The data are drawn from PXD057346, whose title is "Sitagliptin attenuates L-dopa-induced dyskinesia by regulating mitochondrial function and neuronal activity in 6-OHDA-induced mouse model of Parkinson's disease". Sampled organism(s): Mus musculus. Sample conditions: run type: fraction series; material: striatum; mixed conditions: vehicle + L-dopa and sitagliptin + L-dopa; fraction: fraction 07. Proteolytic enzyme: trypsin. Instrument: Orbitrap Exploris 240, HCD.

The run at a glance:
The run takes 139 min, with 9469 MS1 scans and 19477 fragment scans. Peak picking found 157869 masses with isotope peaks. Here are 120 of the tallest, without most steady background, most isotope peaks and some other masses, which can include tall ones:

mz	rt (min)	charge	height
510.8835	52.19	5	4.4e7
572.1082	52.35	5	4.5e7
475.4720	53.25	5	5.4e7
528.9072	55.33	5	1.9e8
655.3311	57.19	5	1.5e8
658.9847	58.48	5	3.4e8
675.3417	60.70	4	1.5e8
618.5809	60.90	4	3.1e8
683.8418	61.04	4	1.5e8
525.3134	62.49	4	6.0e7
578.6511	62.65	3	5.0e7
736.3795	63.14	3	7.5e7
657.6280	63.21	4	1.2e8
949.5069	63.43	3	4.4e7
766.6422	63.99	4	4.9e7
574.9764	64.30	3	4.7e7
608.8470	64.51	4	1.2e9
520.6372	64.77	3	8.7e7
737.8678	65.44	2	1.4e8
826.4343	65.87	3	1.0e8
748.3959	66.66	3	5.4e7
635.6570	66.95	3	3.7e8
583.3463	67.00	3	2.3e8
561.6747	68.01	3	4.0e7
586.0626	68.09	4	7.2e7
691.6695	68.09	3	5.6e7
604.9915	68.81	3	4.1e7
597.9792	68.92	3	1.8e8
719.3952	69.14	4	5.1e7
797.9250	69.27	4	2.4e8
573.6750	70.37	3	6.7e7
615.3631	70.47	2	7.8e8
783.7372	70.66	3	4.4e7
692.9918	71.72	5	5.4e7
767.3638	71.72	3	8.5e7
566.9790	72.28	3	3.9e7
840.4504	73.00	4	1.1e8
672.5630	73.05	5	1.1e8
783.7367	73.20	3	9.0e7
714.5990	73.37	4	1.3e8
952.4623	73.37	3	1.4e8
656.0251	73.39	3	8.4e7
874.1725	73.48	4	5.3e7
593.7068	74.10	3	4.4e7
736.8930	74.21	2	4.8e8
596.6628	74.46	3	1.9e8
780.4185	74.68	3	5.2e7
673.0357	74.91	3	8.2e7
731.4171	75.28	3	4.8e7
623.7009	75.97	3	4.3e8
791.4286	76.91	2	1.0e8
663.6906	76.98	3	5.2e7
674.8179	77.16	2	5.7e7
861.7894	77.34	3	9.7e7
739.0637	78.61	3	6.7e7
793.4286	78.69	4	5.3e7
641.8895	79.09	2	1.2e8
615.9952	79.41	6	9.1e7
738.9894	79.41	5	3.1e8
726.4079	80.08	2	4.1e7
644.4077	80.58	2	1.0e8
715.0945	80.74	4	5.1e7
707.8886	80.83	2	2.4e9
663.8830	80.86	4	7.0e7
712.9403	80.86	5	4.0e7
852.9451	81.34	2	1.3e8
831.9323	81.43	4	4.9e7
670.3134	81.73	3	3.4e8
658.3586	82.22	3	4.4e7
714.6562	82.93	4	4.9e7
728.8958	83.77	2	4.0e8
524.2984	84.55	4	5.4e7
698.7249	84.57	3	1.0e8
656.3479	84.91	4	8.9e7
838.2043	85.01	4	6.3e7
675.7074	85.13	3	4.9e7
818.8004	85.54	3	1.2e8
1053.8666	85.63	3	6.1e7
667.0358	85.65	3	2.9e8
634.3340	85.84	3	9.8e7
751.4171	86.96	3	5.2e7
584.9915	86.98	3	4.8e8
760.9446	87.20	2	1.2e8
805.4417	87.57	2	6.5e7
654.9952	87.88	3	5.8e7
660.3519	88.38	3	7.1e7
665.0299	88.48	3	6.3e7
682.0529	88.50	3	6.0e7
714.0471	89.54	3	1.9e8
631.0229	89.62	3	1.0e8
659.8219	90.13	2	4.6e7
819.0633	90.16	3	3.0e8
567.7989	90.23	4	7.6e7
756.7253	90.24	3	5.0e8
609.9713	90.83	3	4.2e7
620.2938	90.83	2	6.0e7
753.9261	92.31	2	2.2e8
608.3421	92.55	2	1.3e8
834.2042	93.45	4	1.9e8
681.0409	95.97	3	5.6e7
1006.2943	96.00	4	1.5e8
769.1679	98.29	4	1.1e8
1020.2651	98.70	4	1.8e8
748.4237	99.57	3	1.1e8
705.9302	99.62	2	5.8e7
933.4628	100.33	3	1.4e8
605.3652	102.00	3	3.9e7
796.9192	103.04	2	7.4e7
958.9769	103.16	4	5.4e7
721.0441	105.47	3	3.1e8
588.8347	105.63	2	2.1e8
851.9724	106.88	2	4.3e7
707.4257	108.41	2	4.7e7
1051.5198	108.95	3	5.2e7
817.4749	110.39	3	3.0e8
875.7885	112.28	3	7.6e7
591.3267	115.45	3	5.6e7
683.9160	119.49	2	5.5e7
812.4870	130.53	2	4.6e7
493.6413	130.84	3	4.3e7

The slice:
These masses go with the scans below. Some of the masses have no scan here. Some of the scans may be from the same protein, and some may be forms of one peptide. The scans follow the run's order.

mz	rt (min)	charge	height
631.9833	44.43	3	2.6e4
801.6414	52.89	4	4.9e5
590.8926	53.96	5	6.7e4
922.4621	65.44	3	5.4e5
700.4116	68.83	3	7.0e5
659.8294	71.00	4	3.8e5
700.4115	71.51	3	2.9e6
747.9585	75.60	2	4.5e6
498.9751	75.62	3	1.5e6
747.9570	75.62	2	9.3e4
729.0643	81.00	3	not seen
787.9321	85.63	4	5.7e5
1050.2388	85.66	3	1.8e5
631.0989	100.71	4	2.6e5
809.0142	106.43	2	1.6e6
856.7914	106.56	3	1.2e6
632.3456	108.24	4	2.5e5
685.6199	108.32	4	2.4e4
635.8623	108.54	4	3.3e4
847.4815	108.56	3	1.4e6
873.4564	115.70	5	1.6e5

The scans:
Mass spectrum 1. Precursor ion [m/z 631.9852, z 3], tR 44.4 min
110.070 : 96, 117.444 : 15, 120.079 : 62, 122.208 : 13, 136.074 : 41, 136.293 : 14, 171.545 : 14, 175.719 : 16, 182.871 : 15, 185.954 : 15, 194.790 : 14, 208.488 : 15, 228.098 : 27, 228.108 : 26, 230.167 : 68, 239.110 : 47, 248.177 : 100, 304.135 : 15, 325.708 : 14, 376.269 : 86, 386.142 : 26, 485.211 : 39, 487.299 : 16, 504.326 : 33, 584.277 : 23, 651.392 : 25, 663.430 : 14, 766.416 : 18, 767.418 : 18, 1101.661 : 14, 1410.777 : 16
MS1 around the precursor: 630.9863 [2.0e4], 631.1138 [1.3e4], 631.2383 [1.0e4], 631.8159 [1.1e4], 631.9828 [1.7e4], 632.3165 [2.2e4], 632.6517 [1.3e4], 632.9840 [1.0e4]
Interpretation: THM[Oxidation]VVSNTLEDFQK[TMT6plex]
Probability correct: 99%
Other contenders: none
Peak assignments: 376.269 y1, 504.326 y2, 651.392 y3, 766.416 y4, 239.110 b2, 386.142 b3, 485.211 b4, 584.277 b5, 487.299 y2-NH3, 110.070 imm H, 120.079 imm F, 230.167 intact tag

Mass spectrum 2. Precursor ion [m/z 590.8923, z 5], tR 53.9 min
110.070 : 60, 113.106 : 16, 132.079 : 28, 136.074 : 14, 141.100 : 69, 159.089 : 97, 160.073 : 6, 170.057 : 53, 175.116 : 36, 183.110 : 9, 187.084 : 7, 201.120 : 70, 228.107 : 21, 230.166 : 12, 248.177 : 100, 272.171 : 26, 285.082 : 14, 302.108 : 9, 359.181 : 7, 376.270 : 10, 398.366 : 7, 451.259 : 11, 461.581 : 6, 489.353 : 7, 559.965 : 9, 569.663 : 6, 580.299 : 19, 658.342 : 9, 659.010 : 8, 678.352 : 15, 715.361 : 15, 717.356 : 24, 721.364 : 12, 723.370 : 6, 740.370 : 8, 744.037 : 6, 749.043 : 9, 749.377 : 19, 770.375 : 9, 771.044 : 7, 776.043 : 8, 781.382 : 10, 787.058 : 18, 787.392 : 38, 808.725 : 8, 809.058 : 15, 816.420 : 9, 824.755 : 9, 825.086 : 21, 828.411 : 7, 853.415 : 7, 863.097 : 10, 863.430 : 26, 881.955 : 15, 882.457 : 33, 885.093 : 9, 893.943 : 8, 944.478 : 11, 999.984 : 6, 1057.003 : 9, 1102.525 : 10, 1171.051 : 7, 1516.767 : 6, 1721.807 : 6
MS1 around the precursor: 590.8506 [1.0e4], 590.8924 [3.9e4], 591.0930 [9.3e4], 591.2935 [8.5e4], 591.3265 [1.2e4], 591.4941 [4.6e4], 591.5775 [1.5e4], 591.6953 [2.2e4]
Interpretation: [TMT6plex]-IWDLNM[Oxidation]ENRPVETYQVHEYLR
Probability correct: 90%
Other contenders: none
Peak assignments: 175.116 y1, 451.259 y3, 580.299 y4, 717.356 y5, 359.181 y5^2+, 816.420 y6, 944.478 y7, 110.070 imm H, 136.074 imm Y, 159.089 imm W, 230.166 intact tag

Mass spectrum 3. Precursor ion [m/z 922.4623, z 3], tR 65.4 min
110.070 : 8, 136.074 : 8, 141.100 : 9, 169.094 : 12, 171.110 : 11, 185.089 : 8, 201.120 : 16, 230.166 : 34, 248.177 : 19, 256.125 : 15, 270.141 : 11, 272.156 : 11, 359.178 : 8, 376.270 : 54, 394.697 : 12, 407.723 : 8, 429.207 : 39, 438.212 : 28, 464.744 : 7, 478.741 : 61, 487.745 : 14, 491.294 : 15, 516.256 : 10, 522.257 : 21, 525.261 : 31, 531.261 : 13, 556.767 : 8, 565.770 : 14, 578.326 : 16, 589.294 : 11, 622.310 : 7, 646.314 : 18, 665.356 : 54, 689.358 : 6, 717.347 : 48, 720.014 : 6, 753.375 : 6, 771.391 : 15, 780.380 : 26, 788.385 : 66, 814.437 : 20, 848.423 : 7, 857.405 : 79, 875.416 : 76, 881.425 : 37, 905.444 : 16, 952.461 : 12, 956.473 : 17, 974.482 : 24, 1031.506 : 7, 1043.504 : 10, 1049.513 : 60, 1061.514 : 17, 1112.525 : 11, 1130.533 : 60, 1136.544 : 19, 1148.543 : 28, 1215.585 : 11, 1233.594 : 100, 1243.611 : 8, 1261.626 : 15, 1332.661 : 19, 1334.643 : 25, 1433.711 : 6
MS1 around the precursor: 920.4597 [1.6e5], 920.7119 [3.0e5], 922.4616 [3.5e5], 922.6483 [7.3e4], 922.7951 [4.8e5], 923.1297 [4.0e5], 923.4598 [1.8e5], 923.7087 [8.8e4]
Interpretation: [TMT6plex]-TEEGAASVSSLAVTPSPATDSSDK[TMT6plex]
Probability correct: 99%
Other contenders: none
Peak assignments: 376.270 y1, 491.294 y2, 578.326 y3, 665.356 y4, 780.380 y5, 881.425 y6, 952.461 y7, 1049.513 y8, 525.261 y8^2+, 1136.544 y9, 1233.594 y10, 1334.643 y11, 1433.711 y12, 589.294 b3, 646.314 b4, 717.347 b5, 788.385 b6, 875.416 b7, 974.482 b8, 1061.514 b9, 1148.543 b10, 1261.626 b11, 1332.661 b12, 1031.506 y8-H2O, 516.256 y8-H2O^2+, 1215.585 y10-H2O, 857.405 b7-H2O, 956.473 b8-H2O, 1043.504 b9-H2O, 1130.533 b10-H2O, 1243.611 b11-H2O, 689.358 a5, 141.100 PA-CO internal, 169.094 PA internal, 171.110 AV internal, 185.089 PS internal, 201.120 SL internal, 256.125 SPA internal, 270.141 PAT internal, 272.156 SLA internal, 230.166 intact tag

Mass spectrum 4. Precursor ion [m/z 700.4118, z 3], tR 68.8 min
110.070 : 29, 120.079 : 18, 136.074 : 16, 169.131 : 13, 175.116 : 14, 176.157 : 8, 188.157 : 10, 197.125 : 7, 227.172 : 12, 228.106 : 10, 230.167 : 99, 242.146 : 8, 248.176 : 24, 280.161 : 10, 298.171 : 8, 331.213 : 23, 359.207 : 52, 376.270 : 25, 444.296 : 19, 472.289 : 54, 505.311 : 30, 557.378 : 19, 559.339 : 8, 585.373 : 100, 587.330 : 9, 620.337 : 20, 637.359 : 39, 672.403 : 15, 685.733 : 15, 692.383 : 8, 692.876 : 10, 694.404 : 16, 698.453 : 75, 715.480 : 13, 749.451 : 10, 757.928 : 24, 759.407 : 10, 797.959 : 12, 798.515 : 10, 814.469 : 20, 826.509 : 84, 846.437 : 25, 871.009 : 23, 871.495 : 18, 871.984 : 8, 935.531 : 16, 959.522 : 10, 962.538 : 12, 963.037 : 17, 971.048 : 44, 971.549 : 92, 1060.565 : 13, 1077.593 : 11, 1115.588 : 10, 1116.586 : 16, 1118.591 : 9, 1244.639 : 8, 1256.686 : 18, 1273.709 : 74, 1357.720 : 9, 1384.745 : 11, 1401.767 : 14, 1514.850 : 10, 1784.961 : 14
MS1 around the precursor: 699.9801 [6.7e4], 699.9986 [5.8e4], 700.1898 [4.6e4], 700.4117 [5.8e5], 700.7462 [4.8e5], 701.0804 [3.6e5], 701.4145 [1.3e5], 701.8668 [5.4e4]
Interpretation: [TMT6plex]-ELLLQPVTISRN[Deamidated]EK[TMT6plex]
Probability correct: 99%
Other contenders: none
Peak assignments: 376.270 y1, 505.311 y2, 620.337 y3, 1077.593 y7, 1273.709 y9, 637.359 y9^2+, 1401.767 y10, 1514.850 y11, 757.928 y11^2+, 814.469 y12^2+, 871.009 y13^2+, 359.207 b1, 472.289 b2, 585.373 b3, 698.453 b4, 826.509 b5, 797.959 b12^2+, 759.407 y4-NH3, 846.437 y5-NH3, 959.522 y6-NH3, 1060.565 y7-NH3, 1256.686 y9-NH3, 1384.745 y10-NH3, 692.383 y10-H2O^2+, 692.876 y10-NH3^2+, 331.213 a1, 444.296 a2, 557.378 a3, 798.515 a5, 694.404 parent-H2O^3+, 169.131 PV-CO internal, 197.125 PV internal, 227.172 LL internal, 242.146 LQ internal, 280.161 PVT-H2O internal, 298.171 PVT internal, 230.167 intact tag

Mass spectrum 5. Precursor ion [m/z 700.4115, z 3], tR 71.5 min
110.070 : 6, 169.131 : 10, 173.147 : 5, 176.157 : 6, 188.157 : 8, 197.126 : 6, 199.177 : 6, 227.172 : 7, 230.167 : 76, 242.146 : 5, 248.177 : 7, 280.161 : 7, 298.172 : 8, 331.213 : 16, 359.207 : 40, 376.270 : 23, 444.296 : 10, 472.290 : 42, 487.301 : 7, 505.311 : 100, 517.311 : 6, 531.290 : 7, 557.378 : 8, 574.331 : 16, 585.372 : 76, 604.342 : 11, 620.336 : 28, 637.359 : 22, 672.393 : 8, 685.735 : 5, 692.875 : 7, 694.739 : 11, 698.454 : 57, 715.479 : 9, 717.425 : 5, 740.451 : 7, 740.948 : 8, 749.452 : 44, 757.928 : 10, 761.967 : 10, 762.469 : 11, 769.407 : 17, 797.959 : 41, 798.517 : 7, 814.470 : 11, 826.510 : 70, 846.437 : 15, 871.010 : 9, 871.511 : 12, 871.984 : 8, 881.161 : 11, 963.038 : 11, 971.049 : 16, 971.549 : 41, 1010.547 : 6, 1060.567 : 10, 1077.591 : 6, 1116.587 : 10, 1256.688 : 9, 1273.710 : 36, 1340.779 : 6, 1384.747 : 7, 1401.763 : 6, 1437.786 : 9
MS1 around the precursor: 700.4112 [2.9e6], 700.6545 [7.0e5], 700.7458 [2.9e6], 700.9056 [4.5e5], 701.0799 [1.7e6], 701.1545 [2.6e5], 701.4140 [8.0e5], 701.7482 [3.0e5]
Same precursor as scan 4, but 3 min later. Shared peaks include that scan's y3, y7, y9, y9^2+, y10, y11^2+, y12^2+ and y13^2+.
Interpretation: [TMT6plex]-ELLLQPVTISRN[Deamidated]EK[TMT6plex]
Probability correct: 99%
Other contenders: none
Peak assignments: 376.270 y1, 505.311 y2, 620.336 y3, 1077.591 y7, 1273.710 y9, 637.359 y9^2+, 1401.763 y10, 757.928 y11^2+, 814.470 y12^2+, 871.010 y13^2+, 359.207 b1, 472.290 b2, 585.372 b3, 698.454 b4, 826.510 b5, 740.451 b11^2+, 797.959 b12^2+, 487.301 y2-H2O, 846.437 y5-NH3, 1060.567 y7-NH3, 1256.688 y9-NH3, 1384.747 y10-NH3, 692.875 y10-NH3^2+, 331.213 a1, 444.296 a2, 557.378 a3, 798.517 a5, 694.739 parent-NH3^3+, 169.131 PV-CO internal, 197.126 PV internal, 199.177 LL-CO internal, 227.172 LL internal, 242.146 LQ internal, 280.161 PVT-H2O internal, 298.172 PVT internal, 230.167 intact tag, 740.948 b11^2+ iso1, 871.511 y13^2+ iso1

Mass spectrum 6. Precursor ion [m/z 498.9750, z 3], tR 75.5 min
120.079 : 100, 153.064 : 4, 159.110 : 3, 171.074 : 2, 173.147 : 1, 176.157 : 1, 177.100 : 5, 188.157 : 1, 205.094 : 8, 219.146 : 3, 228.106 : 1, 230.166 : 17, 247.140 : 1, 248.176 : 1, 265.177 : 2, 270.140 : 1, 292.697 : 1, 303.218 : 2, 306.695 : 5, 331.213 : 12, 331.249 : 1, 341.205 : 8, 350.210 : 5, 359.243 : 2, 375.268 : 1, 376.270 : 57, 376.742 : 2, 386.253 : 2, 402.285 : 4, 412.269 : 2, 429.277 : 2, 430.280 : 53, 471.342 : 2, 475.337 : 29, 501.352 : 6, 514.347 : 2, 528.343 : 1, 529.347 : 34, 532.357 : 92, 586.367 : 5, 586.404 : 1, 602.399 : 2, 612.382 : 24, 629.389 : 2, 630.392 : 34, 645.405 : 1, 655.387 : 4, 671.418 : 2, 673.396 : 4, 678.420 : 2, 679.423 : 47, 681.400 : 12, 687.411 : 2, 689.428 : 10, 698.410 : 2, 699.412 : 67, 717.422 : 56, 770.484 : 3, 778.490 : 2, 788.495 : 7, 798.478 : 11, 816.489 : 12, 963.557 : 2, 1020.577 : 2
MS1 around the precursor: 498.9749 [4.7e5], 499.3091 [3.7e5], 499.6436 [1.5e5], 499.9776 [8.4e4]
Interpretation: [TMT6plex]-TVVTSVFGVK[TMT6plex]
Probability correct: 99%
Other contenders: none
Peak assignments: 376.270 y1, 475.337 y2, 532.357 y3, 679.423 y4, 778.490 y5, 331.213 b1, 430.280 b2, 529.347 b3, 630.392 b4, 717.422 b5, 816.489 b6, 963.557 b7, 1020.577 b8, 359.243 y1-NH3, 514.347 y3-H2O, 412.269 b2-H2O, 612.382 b4-H2O, 699.412 b5-H2O, 798.478 b6-H2O, 303.218 a1, 402.285 a2, 501.352 a3, 602.399 a4, 689.428 a5, 788.495 a6, 177.100 FG-CO internal, 205.094 FG internal, 219.146 VF-CO internal, 247.140 VF internal, 120.079 imm F, 230.166 intact tag

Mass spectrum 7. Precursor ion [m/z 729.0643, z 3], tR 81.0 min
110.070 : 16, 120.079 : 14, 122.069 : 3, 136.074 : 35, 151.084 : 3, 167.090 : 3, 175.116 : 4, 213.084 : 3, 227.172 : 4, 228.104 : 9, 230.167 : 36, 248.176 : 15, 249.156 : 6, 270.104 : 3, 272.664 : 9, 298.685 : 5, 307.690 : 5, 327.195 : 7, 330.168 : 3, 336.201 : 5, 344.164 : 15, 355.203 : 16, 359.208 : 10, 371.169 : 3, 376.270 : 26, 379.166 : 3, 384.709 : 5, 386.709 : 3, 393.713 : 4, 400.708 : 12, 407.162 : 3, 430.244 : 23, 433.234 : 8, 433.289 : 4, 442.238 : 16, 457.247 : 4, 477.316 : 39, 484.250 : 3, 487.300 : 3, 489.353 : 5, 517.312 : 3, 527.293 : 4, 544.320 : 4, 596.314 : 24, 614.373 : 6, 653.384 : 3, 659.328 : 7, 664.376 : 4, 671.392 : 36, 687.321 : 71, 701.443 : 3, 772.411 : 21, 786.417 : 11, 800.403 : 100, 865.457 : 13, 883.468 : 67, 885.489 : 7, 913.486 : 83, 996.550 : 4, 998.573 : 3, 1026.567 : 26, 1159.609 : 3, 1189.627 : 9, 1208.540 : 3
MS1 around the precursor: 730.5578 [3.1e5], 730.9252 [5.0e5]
Interpretation: [TMT6plex]-EAPC[Carbamidomethyl]ILIYIPDGHTK[TMT6plex]
Probability correct: 99%
Other contenders: none
Peak assignments: 376.270 y1, 477.316 y2, 614.373 y3, 307.690 y3^2+, 671.392 y4, 336.201 y4^2+, 786.417 y5, 393.713 y5^2+, 883.468 y6, 442.238 y6^2+, 996.550 y7, 1159.609 y8, 359.208 b1, 430.244 b2, 527.293 b3, 687.321 b4, 800.403 b5, 913.486 b6, 1026.567 b7, 1189.627 b8, 298.685 y3-H2O^2+, 653.384 y4-H2O, 327.195 y4-H2O^2+, 384.709 y5-H2O^2+, 865.457 y6-H2O, 433.234 y6-H2O^2+, 659.328 a4, 772.411 a5, 885.489 a6, 998.573 a7, 213.084 PD internal, 227.172 IL internal, 270.104 PDG internal, 371.169 PC[Carbamidomethyl]I internal, 407.162 PDGH internal, 484.250 PC[Carbamidomethyl]IL internal, 110.070 imm H, 136.074 imm Y, 230.167 intact tag

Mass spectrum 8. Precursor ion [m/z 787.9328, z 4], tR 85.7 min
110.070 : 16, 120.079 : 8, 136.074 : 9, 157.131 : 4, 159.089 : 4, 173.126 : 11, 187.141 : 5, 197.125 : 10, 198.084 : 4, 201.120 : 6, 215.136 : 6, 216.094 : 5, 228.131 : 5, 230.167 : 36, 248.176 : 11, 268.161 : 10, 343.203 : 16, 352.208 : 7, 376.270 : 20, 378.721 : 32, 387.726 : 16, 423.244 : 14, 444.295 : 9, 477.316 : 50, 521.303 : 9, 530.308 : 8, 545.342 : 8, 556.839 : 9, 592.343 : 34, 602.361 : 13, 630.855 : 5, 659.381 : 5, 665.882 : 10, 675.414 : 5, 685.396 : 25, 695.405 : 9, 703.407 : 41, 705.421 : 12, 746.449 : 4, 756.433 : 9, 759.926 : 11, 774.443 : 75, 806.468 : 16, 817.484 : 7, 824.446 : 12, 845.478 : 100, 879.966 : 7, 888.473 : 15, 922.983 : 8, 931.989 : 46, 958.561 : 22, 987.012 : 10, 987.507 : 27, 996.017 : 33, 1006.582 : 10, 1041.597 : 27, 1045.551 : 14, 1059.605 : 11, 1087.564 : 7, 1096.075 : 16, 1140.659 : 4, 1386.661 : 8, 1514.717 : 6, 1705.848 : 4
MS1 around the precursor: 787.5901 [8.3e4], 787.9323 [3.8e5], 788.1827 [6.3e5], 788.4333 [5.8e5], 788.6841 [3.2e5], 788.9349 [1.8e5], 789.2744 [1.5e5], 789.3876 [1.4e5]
Interpretation: [TMT6plex]-TLTGTAALTVQSQEENLRSLTLDTK[TMT6plex]
Probability correct: 99%
Other contenders: none
Peak assignments: 376.270 y1, 477.316 y2, 592.343 y3, 705.421 y4, 806.468 y5, 1006.582 y7, 695.405 y10^2+, 759.926 y11^2+, 824.446 y12^2+, 888.473 y13^2+, 931.989 y14^2+, 996.017 y15^2+, 1045.551 y16^2+, 1096.075 y17^2+, 444.295 b2, 545.342 b3, 602.361 b4, 703.407 b5, 774.443 b6, 845.478 b7, 958.561 b8, 1059.605 b9, 879.966 y13-NH3^2+, 922.983 y14-H2O^2+, 987.012 y15-H2O^2+, 987.507 y15-NH3^2+, 1087.564 y17-NH3^2+, 685.396 b5-H2O, 756.433 b6-H2O, 1041.597 b9-H2O, 1140.659 b10-H2O, 675.414 a5, 746.449 a6, 817.484 a7, 173.126 TV-CO internal, 187.141 LT-CO internal, 197.125 LT-H2O internal, 198.084 QS-H2O internal, 201.120 TV internal, 215.136 LT internal, 216.094 QS internal, 228.131 VQ internal, 230.167 intact tag

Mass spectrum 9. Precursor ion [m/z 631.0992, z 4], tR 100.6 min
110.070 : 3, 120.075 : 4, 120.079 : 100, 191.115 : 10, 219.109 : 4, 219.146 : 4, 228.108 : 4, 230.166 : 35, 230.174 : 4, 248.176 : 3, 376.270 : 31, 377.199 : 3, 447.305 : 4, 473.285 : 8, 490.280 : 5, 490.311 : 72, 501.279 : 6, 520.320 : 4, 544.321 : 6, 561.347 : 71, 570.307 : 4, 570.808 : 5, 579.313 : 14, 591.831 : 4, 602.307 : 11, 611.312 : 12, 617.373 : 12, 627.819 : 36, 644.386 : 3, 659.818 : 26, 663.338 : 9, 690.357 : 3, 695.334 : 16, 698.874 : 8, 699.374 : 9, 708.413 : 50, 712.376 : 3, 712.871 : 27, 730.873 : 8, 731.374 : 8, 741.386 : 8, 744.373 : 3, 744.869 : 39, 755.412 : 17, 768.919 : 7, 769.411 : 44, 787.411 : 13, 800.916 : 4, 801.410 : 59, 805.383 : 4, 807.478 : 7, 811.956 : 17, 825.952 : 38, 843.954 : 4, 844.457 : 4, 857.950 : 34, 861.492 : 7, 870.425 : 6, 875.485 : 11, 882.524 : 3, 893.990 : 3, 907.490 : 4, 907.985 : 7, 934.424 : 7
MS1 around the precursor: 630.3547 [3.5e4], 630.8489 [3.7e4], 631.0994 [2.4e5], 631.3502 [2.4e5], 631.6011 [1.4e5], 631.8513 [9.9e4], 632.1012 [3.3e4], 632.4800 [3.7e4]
Interpretation: [TMT6plex]-M[Oxidation]LAEDELRDAVLLVFANK[TMT6plex]
Probability correct: 99%
Other contenders: none
Peak assignments: 376.270 y1, 490.311 y2, 561.347 y3, 708.413 y4, 807.478 y5, 377.199 b1, 490.280 b2, 690.357 b4, 805.383 b5, 934.424 b6, 602.307 b8^2+, 659.818 b9^2+, 695.334 b10^2+, 744.869 b11^2+, 801.410 b12^2+, 857.950 b13^2+, 907.490 b14^2+, 473.285 y2-NH3, 544.321 y3-NH3, 741.386 b5-CH4SO, 870.425 b6-CH4SO, 191.115 FA-CO internal, 219.109 FA internal, 120.079 imm F, 230.166 intact tag, 907.985 b14^2+ iso1

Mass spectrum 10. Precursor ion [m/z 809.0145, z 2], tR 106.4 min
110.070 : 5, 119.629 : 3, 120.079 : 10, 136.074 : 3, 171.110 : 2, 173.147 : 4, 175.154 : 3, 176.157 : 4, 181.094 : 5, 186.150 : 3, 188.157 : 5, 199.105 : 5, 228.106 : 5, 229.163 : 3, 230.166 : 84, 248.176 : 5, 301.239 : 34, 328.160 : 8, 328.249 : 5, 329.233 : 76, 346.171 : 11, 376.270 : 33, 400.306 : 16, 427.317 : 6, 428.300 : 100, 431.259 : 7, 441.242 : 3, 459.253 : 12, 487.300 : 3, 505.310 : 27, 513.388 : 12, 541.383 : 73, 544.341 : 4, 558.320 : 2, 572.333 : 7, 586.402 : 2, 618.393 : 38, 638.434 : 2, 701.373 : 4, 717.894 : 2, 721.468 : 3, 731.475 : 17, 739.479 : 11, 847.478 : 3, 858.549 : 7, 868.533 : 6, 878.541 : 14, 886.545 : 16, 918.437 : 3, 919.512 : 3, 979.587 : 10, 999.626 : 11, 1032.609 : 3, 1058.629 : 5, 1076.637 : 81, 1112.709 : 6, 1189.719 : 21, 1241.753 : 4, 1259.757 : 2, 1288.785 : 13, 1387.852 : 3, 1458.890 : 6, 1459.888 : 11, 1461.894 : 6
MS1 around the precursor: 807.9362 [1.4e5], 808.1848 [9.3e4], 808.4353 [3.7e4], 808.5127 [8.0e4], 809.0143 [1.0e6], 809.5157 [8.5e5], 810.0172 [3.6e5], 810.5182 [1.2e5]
Interpretation: [TMT6plex]-VVLPTFILEK[TMT6plex]
Probability correct: 99%
Other contenders: none
Peak assignments: 376.270 y1, 505.310 y2, 618.393 y3, 731.475 y4, 878.541 y5, 979.587 y6, 1076.637 y7, 1189.719 y8, 1288.785 y9, 329.233 b1, 428.300 b2, 541.383 b3, 638.434 b4, 739.479 b5, 886.545 b6, 999.626 b7, 1112.709 b8, 1241.753 b9, 487.300 y2-H2O, 431.259 y5-NH3^2+, 1058.629 y7-H2O, 721.468 b5-H2O, 868.533 b6-H2O, 301.239 a1, 400.306 a2, 513.388 a3, 858.549 a6, 171.110 PT-CO internal, 181.094 PT-H2O internal, 199.105 PT internal, 328.160 PTF-H2O internal, 346.171 PTF internal, 459.253 LPTF internal, 572.333 PTFIL internal, 701.373 PTFILE internal, 120.079 imm F, 230.166 intact tag

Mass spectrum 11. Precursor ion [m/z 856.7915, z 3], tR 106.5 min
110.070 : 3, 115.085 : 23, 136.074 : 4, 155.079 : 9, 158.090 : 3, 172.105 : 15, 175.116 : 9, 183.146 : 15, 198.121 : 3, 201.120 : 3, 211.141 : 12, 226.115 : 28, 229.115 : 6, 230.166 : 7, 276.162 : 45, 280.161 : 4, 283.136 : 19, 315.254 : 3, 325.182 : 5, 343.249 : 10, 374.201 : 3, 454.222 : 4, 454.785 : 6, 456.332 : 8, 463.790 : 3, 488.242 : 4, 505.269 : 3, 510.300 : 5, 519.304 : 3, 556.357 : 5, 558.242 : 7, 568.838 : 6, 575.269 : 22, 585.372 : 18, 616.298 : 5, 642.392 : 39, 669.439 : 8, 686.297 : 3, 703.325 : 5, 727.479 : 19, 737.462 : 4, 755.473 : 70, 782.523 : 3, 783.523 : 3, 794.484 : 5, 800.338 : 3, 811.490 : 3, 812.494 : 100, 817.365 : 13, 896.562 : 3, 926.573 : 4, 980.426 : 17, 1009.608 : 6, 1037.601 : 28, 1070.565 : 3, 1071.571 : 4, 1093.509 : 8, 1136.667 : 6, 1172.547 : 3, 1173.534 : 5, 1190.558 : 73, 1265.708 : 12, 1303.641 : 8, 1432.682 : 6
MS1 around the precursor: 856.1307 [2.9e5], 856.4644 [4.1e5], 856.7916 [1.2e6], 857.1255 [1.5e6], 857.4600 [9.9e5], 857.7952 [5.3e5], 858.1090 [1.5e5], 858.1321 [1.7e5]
Interpretation: [TMT6plex]-ILEGLGPQVELPLYNQPSDTR
Probability correct: 99%
Other contenders: none
Peak assignments: 175.116 y1, 276.162 y2, 575.269 y5, 703.325 y6, 817.365 y7, 980.426 y8, 1093.509 y9, 1190.558 y10, 1303.641 y11, 1432.682 y12, 343.249 b1, 456.332 b2, 585.372 b3, 642.392 b4, 755.473 b5, 812.494 b6, 1037.601 b8, 1136.667 b9, 1265.708 b10, 158.090 y1-NH3, 558.242 y5-NH3, 686.297 y6-NH3, 800.338 y7-NH3, 1172.547 y10-H2O, 1173.534 y10-NH3, 737.462 b5-H2O, 794.484 b6-H2O, 315.254 a1, 727.479 a5, 1009.608 a8, 155.079 GP internal, 183.146 LP-CO internal, 198.121 PQ-CO internal, 201.120 VE-CO internal, 211.141 LP internal, 226.115 PQ internal, 229.115 VE internal, 283.136 GPQ internal, 325.182 PQV internal, 374.201 PLY internal, 454.222 PQVE internal, 488.242 PLYN internal, 616.298 PLYNQ internal, 136.074 imm Y, 230.166 intact tag

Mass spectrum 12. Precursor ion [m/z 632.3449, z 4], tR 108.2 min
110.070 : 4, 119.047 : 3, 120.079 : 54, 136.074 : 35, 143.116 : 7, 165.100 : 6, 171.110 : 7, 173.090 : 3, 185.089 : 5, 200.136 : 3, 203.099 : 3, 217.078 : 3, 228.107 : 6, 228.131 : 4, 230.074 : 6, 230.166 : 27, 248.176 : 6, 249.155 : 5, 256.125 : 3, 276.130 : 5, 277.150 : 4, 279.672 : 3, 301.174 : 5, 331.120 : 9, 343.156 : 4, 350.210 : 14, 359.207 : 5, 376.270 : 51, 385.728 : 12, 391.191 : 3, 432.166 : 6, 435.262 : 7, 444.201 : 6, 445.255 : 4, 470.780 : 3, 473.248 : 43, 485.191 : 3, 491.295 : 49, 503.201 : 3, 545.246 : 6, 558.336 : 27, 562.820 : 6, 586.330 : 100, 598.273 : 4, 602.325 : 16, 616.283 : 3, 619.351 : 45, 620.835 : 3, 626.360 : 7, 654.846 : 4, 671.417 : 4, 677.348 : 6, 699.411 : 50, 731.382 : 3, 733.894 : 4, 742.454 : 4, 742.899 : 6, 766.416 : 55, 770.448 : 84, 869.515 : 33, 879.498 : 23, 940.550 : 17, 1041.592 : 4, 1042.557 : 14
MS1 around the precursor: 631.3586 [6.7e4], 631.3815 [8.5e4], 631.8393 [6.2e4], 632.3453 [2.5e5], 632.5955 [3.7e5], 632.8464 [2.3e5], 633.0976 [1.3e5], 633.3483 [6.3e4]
Interpretation: [TMT6plex]-ENIIAVATTN[Deamidated]NLYIFQDK[TMT6plex]
Probability correct: 50%
Other contenders: [TMT6plex]-ENIIAVATTNN[Deamidated]LYIFQDK[TMT6plex] (confidence 35%); [TMT6plex]-ENIIAVATTNNLYIFQDK[TMT6plex] selected as M+1 (confidence 5%)
Peak assignments (first sequence): 376.270 y1, 491.295 y2, 619.351 y3, 766.416 y4, 879.498 y5, 1042.557 y6, 359.207 b1, 473.248 b2, 586.330 b3, 699.411 b4, 770.448 b5, 869.515 b6, 940.550 b7, 1041.592 b8, 602.325 y3-NH3, 301.174 y3-H2O^2+, 445.255 a2, 558.336 a3, 671.417 a4, 742.454 a5, 143.116 AV-CO internal, 171.110 AV internal, 173.090 AT internal, 185.089 TT-H2O internal, 200.136 NI-CO internal, 203.099 TT internal, 217.078 TN[Deamidated] internal, 228.131 NI internal, 230.074 N[Deamidated]N internal, 249.155 LY-CO internal, 276.130 FQ internal, 277.150 LY internal, 331.120 TN[Deamidated]N internal, 343.156 N[Deamidated]NL internal, 391.191 NLY internal, 432.166 TTN[Deamidated]N internal, 444.201 TN[Deamidated]NL internal, 120.079 imm F, 136.074 imm Y, 230.166 intact tag

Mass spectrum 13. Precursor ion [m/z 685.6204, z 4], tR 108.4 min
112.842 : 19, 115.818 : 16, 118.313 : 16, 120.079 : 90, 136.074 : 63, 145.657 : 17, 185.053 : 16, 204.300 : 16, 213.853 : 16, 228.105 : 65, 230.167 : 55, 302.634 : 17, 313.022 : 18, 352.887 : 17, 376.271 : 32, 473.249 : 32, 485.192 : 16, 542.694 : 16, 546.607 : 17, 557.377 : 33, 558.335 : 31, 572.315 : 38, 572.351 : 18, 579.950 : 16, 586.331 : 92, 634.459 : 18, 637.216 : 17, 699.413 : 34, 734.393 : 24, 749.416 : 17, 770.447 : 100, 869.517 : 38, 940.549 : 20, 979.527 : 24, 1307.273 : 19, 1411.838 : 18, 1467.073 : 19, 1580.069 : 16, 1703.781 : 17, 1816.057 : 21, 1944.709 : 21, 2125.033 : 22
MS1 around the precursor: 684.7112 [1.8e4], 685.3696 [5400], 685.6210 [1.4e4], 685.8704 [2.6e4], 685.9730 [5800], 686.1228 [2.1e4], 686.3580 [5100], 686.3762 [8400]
Interpretation: [TMT6plex]-ENIIAVATTNN[Deamidated]LYIFQDK[TMT6plex]VN
Probability correct: 45%
Other contenders: [TMT6plex]-ENIIAVATTN[Deamidated]NLYIFQDK[TMT6plex]VN (confidence 40%); another sequence or form (confidence 15%)
Peak assignments (first sequence): 979.527 y6, 473.249 b2, 586.331 b3, 699.413 b4, 770.447 b5, 869.517 b6, 940.549 b7, 572.351 y3-NH3, 558.335 a3, 120.079 imm F, 136.074 imm Y, 230.167 intact tag

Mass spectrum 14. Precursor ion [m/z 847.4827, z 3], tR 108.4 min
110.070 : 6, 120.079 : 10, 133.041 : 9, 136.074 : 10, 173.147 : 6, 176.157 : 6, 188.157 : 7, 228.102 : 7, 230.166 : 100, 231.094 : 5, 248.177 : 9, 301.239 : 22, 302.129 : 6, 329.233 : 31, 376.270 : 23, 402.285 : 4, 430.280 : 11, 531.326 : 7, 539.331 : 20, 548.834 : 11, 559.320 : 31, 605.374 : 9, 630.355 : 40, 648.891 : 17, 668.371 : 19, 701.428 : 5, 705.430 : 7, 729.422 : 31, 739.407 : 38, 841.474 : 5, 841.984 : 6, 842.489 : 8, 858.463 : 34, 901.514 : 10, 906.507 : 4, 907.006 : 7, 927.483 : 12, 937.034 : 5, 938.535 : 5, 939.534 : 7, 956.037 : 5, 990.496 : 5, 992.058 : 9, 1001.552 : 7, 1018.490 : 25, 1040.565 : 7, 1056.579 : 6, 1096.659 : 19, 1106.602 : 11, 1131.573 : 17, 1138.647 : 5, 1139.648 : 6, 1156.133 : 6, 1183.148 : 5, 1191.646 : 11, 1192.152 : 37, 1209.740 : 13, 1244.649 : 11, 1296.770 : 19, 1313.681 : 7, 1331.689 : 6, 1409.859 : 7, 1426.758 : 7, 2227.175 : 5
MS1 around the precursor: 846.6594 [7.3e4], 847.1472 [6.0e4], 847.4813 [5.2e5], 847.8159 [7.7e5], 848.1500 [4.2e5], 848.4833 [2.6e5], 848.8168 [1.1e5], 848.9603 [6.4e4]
Interpretation: [TMT6plex]-VTEAVEC[Carbamidomethyl]LLSLK[TMT6plex]AEYK[TMT6plex]
Probability correct: 99%
Other contenders: none
Peak assignments: 376.270 y1, 539.331 y2, 668.371 y3, 739.407 y4, 1096.659 y5, 548.834 y5^2+, 1209.740 y6, 605.374 y6^2+, 1296.770 y7, 648.891 y7^2+, 1409.859 y8, 705.430 y8^2+, 841.984 y10^2+, 906.507 y11^2+, 956.037 y12^2+, 1106.602 y15^2+, 329.233 b1, 430.280 b2, 559.320 b3, 630.355 b4, 729.422 b5, 858.463 b6, 1018.490 b7, 1131.573 b8, 1244.649 b9, 1331.689 b10, 901.514 b12^2+, 937.034 b13^2+, 1001.552 b14^2+, 1313.681 b10-H2O, 1426.758 b11-H2O, 301.239 a1, 402.285 a2, 531.326 a3, 701.428 a5, 990.496 a7, 841.474 parent-H2O^3+, 231.094 TE internal, 302.129 TEA internal, 133.041 imm C(cam), 136.074 imm Y, 230.166 intact tag, 842.489 y10^2+ iso1, 907.006 y11^2+ iso1

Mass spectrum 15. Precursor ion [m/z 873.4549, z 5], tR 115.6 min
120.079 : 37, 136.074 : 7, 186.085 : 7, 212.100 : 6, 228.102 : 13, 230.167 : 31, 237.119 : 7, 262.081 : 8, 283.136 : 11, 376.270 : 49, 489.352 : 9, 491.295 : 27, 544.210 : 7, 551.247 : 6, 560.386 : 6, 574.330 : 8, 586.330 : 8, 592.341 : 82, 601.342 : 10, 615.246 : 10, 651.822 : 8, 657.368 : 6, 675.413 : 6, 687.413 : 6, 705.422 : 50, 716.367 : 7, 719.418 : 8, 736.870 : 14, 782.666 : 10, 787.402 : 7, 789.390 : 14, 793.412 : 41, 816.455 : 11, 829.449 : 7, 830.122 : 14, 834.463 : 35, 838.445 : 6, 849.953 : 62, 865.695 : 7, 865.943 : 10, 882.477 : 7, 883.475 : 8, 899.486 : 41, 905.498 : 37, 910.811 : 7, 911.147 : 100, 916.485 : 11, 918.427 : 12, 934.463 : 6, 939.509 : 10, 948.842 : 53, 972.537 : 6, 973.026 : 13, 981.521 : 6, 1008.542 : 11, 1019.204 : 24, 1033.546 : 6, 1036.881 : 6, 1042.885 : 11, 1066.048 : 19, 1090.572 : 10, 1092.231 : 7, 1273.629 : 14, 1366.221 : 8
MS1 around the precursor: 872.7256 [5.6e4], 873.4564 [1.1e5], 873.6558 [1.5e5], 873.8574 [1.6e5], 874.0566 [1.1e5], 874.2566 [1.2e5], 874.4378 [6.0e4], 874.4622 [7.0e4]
Interpretation: [TMT6plex]-MLAEDELRDAVLLVFAN[Deamidated]K[TMT6plex]QDLPNAM[Oxidation]NAAEITDK[TMT6plex]
Probability correct: 95%
Other contenders: none
Peak assignments: 376.270 y1, 491.295 y2, 592.341 y3, 705.422 y4, 834.463 y5, 905.498 y6, 1090.572 y8, 789.390 b5, 918.427 b6, 651.822 b9^2+, 736.870 b11^2+, 793.412 b12^2+, 849.953 b13^2+, 899.486 b14^2+, 973.026 b15^2+, 1008.542 b16^2+, 1066.048 b17^2+, 830.122 b18^3+, 1366.221 b20^2+, 911.147 b20^3+, 948.842 b21^3+, 1019.204 b23^3+, 1042.885 b24^3+, 574.330 y3-H2O, 687.413 y4-H2O, 816.455 y5-H2O, 186.085 NA internal, 212.100 PN internal, 262.081 M[Oxidation]N internal, 283.136 PNA internal, 544.210 PNAM[Oxidation]N internal, 601.342 N[Deamidated]K[TMT6plex]Q internal, 615.246 PNAM[Oxidation]NA internal, 716.367 N[Deamidated]K[TMT6plex]QD internal, 120.079 imm F, 230.167 intact tag

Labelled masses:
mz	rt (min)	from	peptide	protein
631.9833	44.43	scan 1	THM[Oxidation]VVSNTLEDFQK[TMT6plex]	Eprs1
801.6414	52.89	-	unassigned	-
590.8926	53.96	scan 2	[TMT6plex]-IWDLNM[Oxidation]ENRPVETYQVHEYLR	Ppp2r2a
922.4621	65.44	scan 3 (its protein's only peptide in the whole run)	[TMT6plex]-TEEGAASVSSLAVTPSPATDSSDK[TMT6plex]	P33monox (rests on one peptide)
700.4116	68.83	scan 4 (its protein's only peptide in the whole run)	[TMT6plex]-ELLLQPVTISRN[Deamidated]EK[TMT6plex]	Arpc4 (rests on one peptide)
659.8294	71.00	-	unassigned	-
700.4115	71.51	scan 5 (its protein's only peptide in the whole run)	[TMT6plex]-ELLLQPVTISRN[Deamidated]EK[TMT6plex]	Arpc4 (rests on one peptide)
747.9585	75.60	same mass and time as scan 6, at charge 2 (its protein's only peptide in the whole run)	[TMT6plex]-TVVTSVFGVK[TMT6plex]	Iars1 (rests on one peptide)
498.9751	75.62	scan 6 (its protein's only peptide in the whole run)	[TMT6plex]-TVVTSVFGVK[TMT6plex]	Iars1 (rests on one peptide)
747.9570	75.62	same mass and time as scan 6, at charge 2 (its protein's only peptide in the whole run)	[TMT6plex]-TVVTSVFGVK[TMT6plex]	Iars1 (rests on one peptide)
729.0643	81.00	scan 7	[TMT6plex]-EAPC[Carbamidomethyl]ILIYIPDGHTK[TMT6plex]	Eprs1
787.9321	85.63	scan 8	[TMT6plex]-TLTGTAALTVQSQEENLRSLTLDTK[TMT6plex]	Lta4h
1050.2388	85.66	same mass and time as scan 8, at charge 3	[TMT6plex]-TLTGTAALTVQSQEENLRSLTLDTK[TMT6plex]	Lta4h
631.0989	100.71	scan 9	[TMT6plex]-M[Oxidation]LAEDELRDAVLLVFANK[TMT6plex]	Arf1 (or a close relative)
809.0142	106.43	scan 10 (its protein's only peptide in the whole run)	[TMT6plex]-VVLPTFILEK[TMT6plex]	Osbpl11 (or a close relative) (rests on one peptide)
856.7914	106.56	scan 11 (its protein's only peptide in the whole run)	[TMT6plex]-ILEGLGPQVELPLYNQPSDTR	Ncor2 (rests on one peptide)
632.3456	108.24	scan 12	[TMT6plex]-ENIIAVATTN[Deamidated]NLYIFQDK[TMT6plex] (uncertain)	Ppp2r2a
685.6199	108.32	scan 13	[TMT6plex]-ENIIAVATTNN[Deamidated]LYIFQDK[TMT6plex]VN (uncertain)	Ppp2r2a
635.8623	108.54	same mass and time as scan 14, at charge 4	[TMT6plex]-VTEAVEC[Carbamidomethyl]LLSLK[TMT6plex]AEYK[TMT6plex]	Eprs1
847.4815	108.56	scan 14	[TMT6plex]-VTEAVEC[Carbamidomethyl]LLSLK[TMT6plex]AEYK[TMT6plex]	Eprs1
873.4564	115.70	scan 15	[TMT6plex]-MLAEDELRDAVLLVFAN[Deamidated]K[TMT6plex]QDLPNAM[Oxidation]NAAEITDK[TMT6plex]	Arf1 (or a close relative)

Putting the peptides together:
- Scans 1, 7 and 14: 3 peptides of Bifunctional glutamate/proline--tRNA ligase (Eprs1, Q8CGC7). These scans cover residues 694-708, 850-865 and 1422-1435 of its 1512 residues.
- Scans 2, 12 and 13: 3 peptides of Serine/threonine-protein phosphatase 2A 55 kDa regulatory subunit B alpha isoform (Ppp2r2a, Q6P1F6). These scans cover residues 310-330 and 428-447 of its 447 residues.
- Scans 9 and 15: 2 peptides of ADP-ribosylation factor 1 (Arf1, P84078). These scans cover residues 110-142 of its 181 residues. Each could also come from a close relative.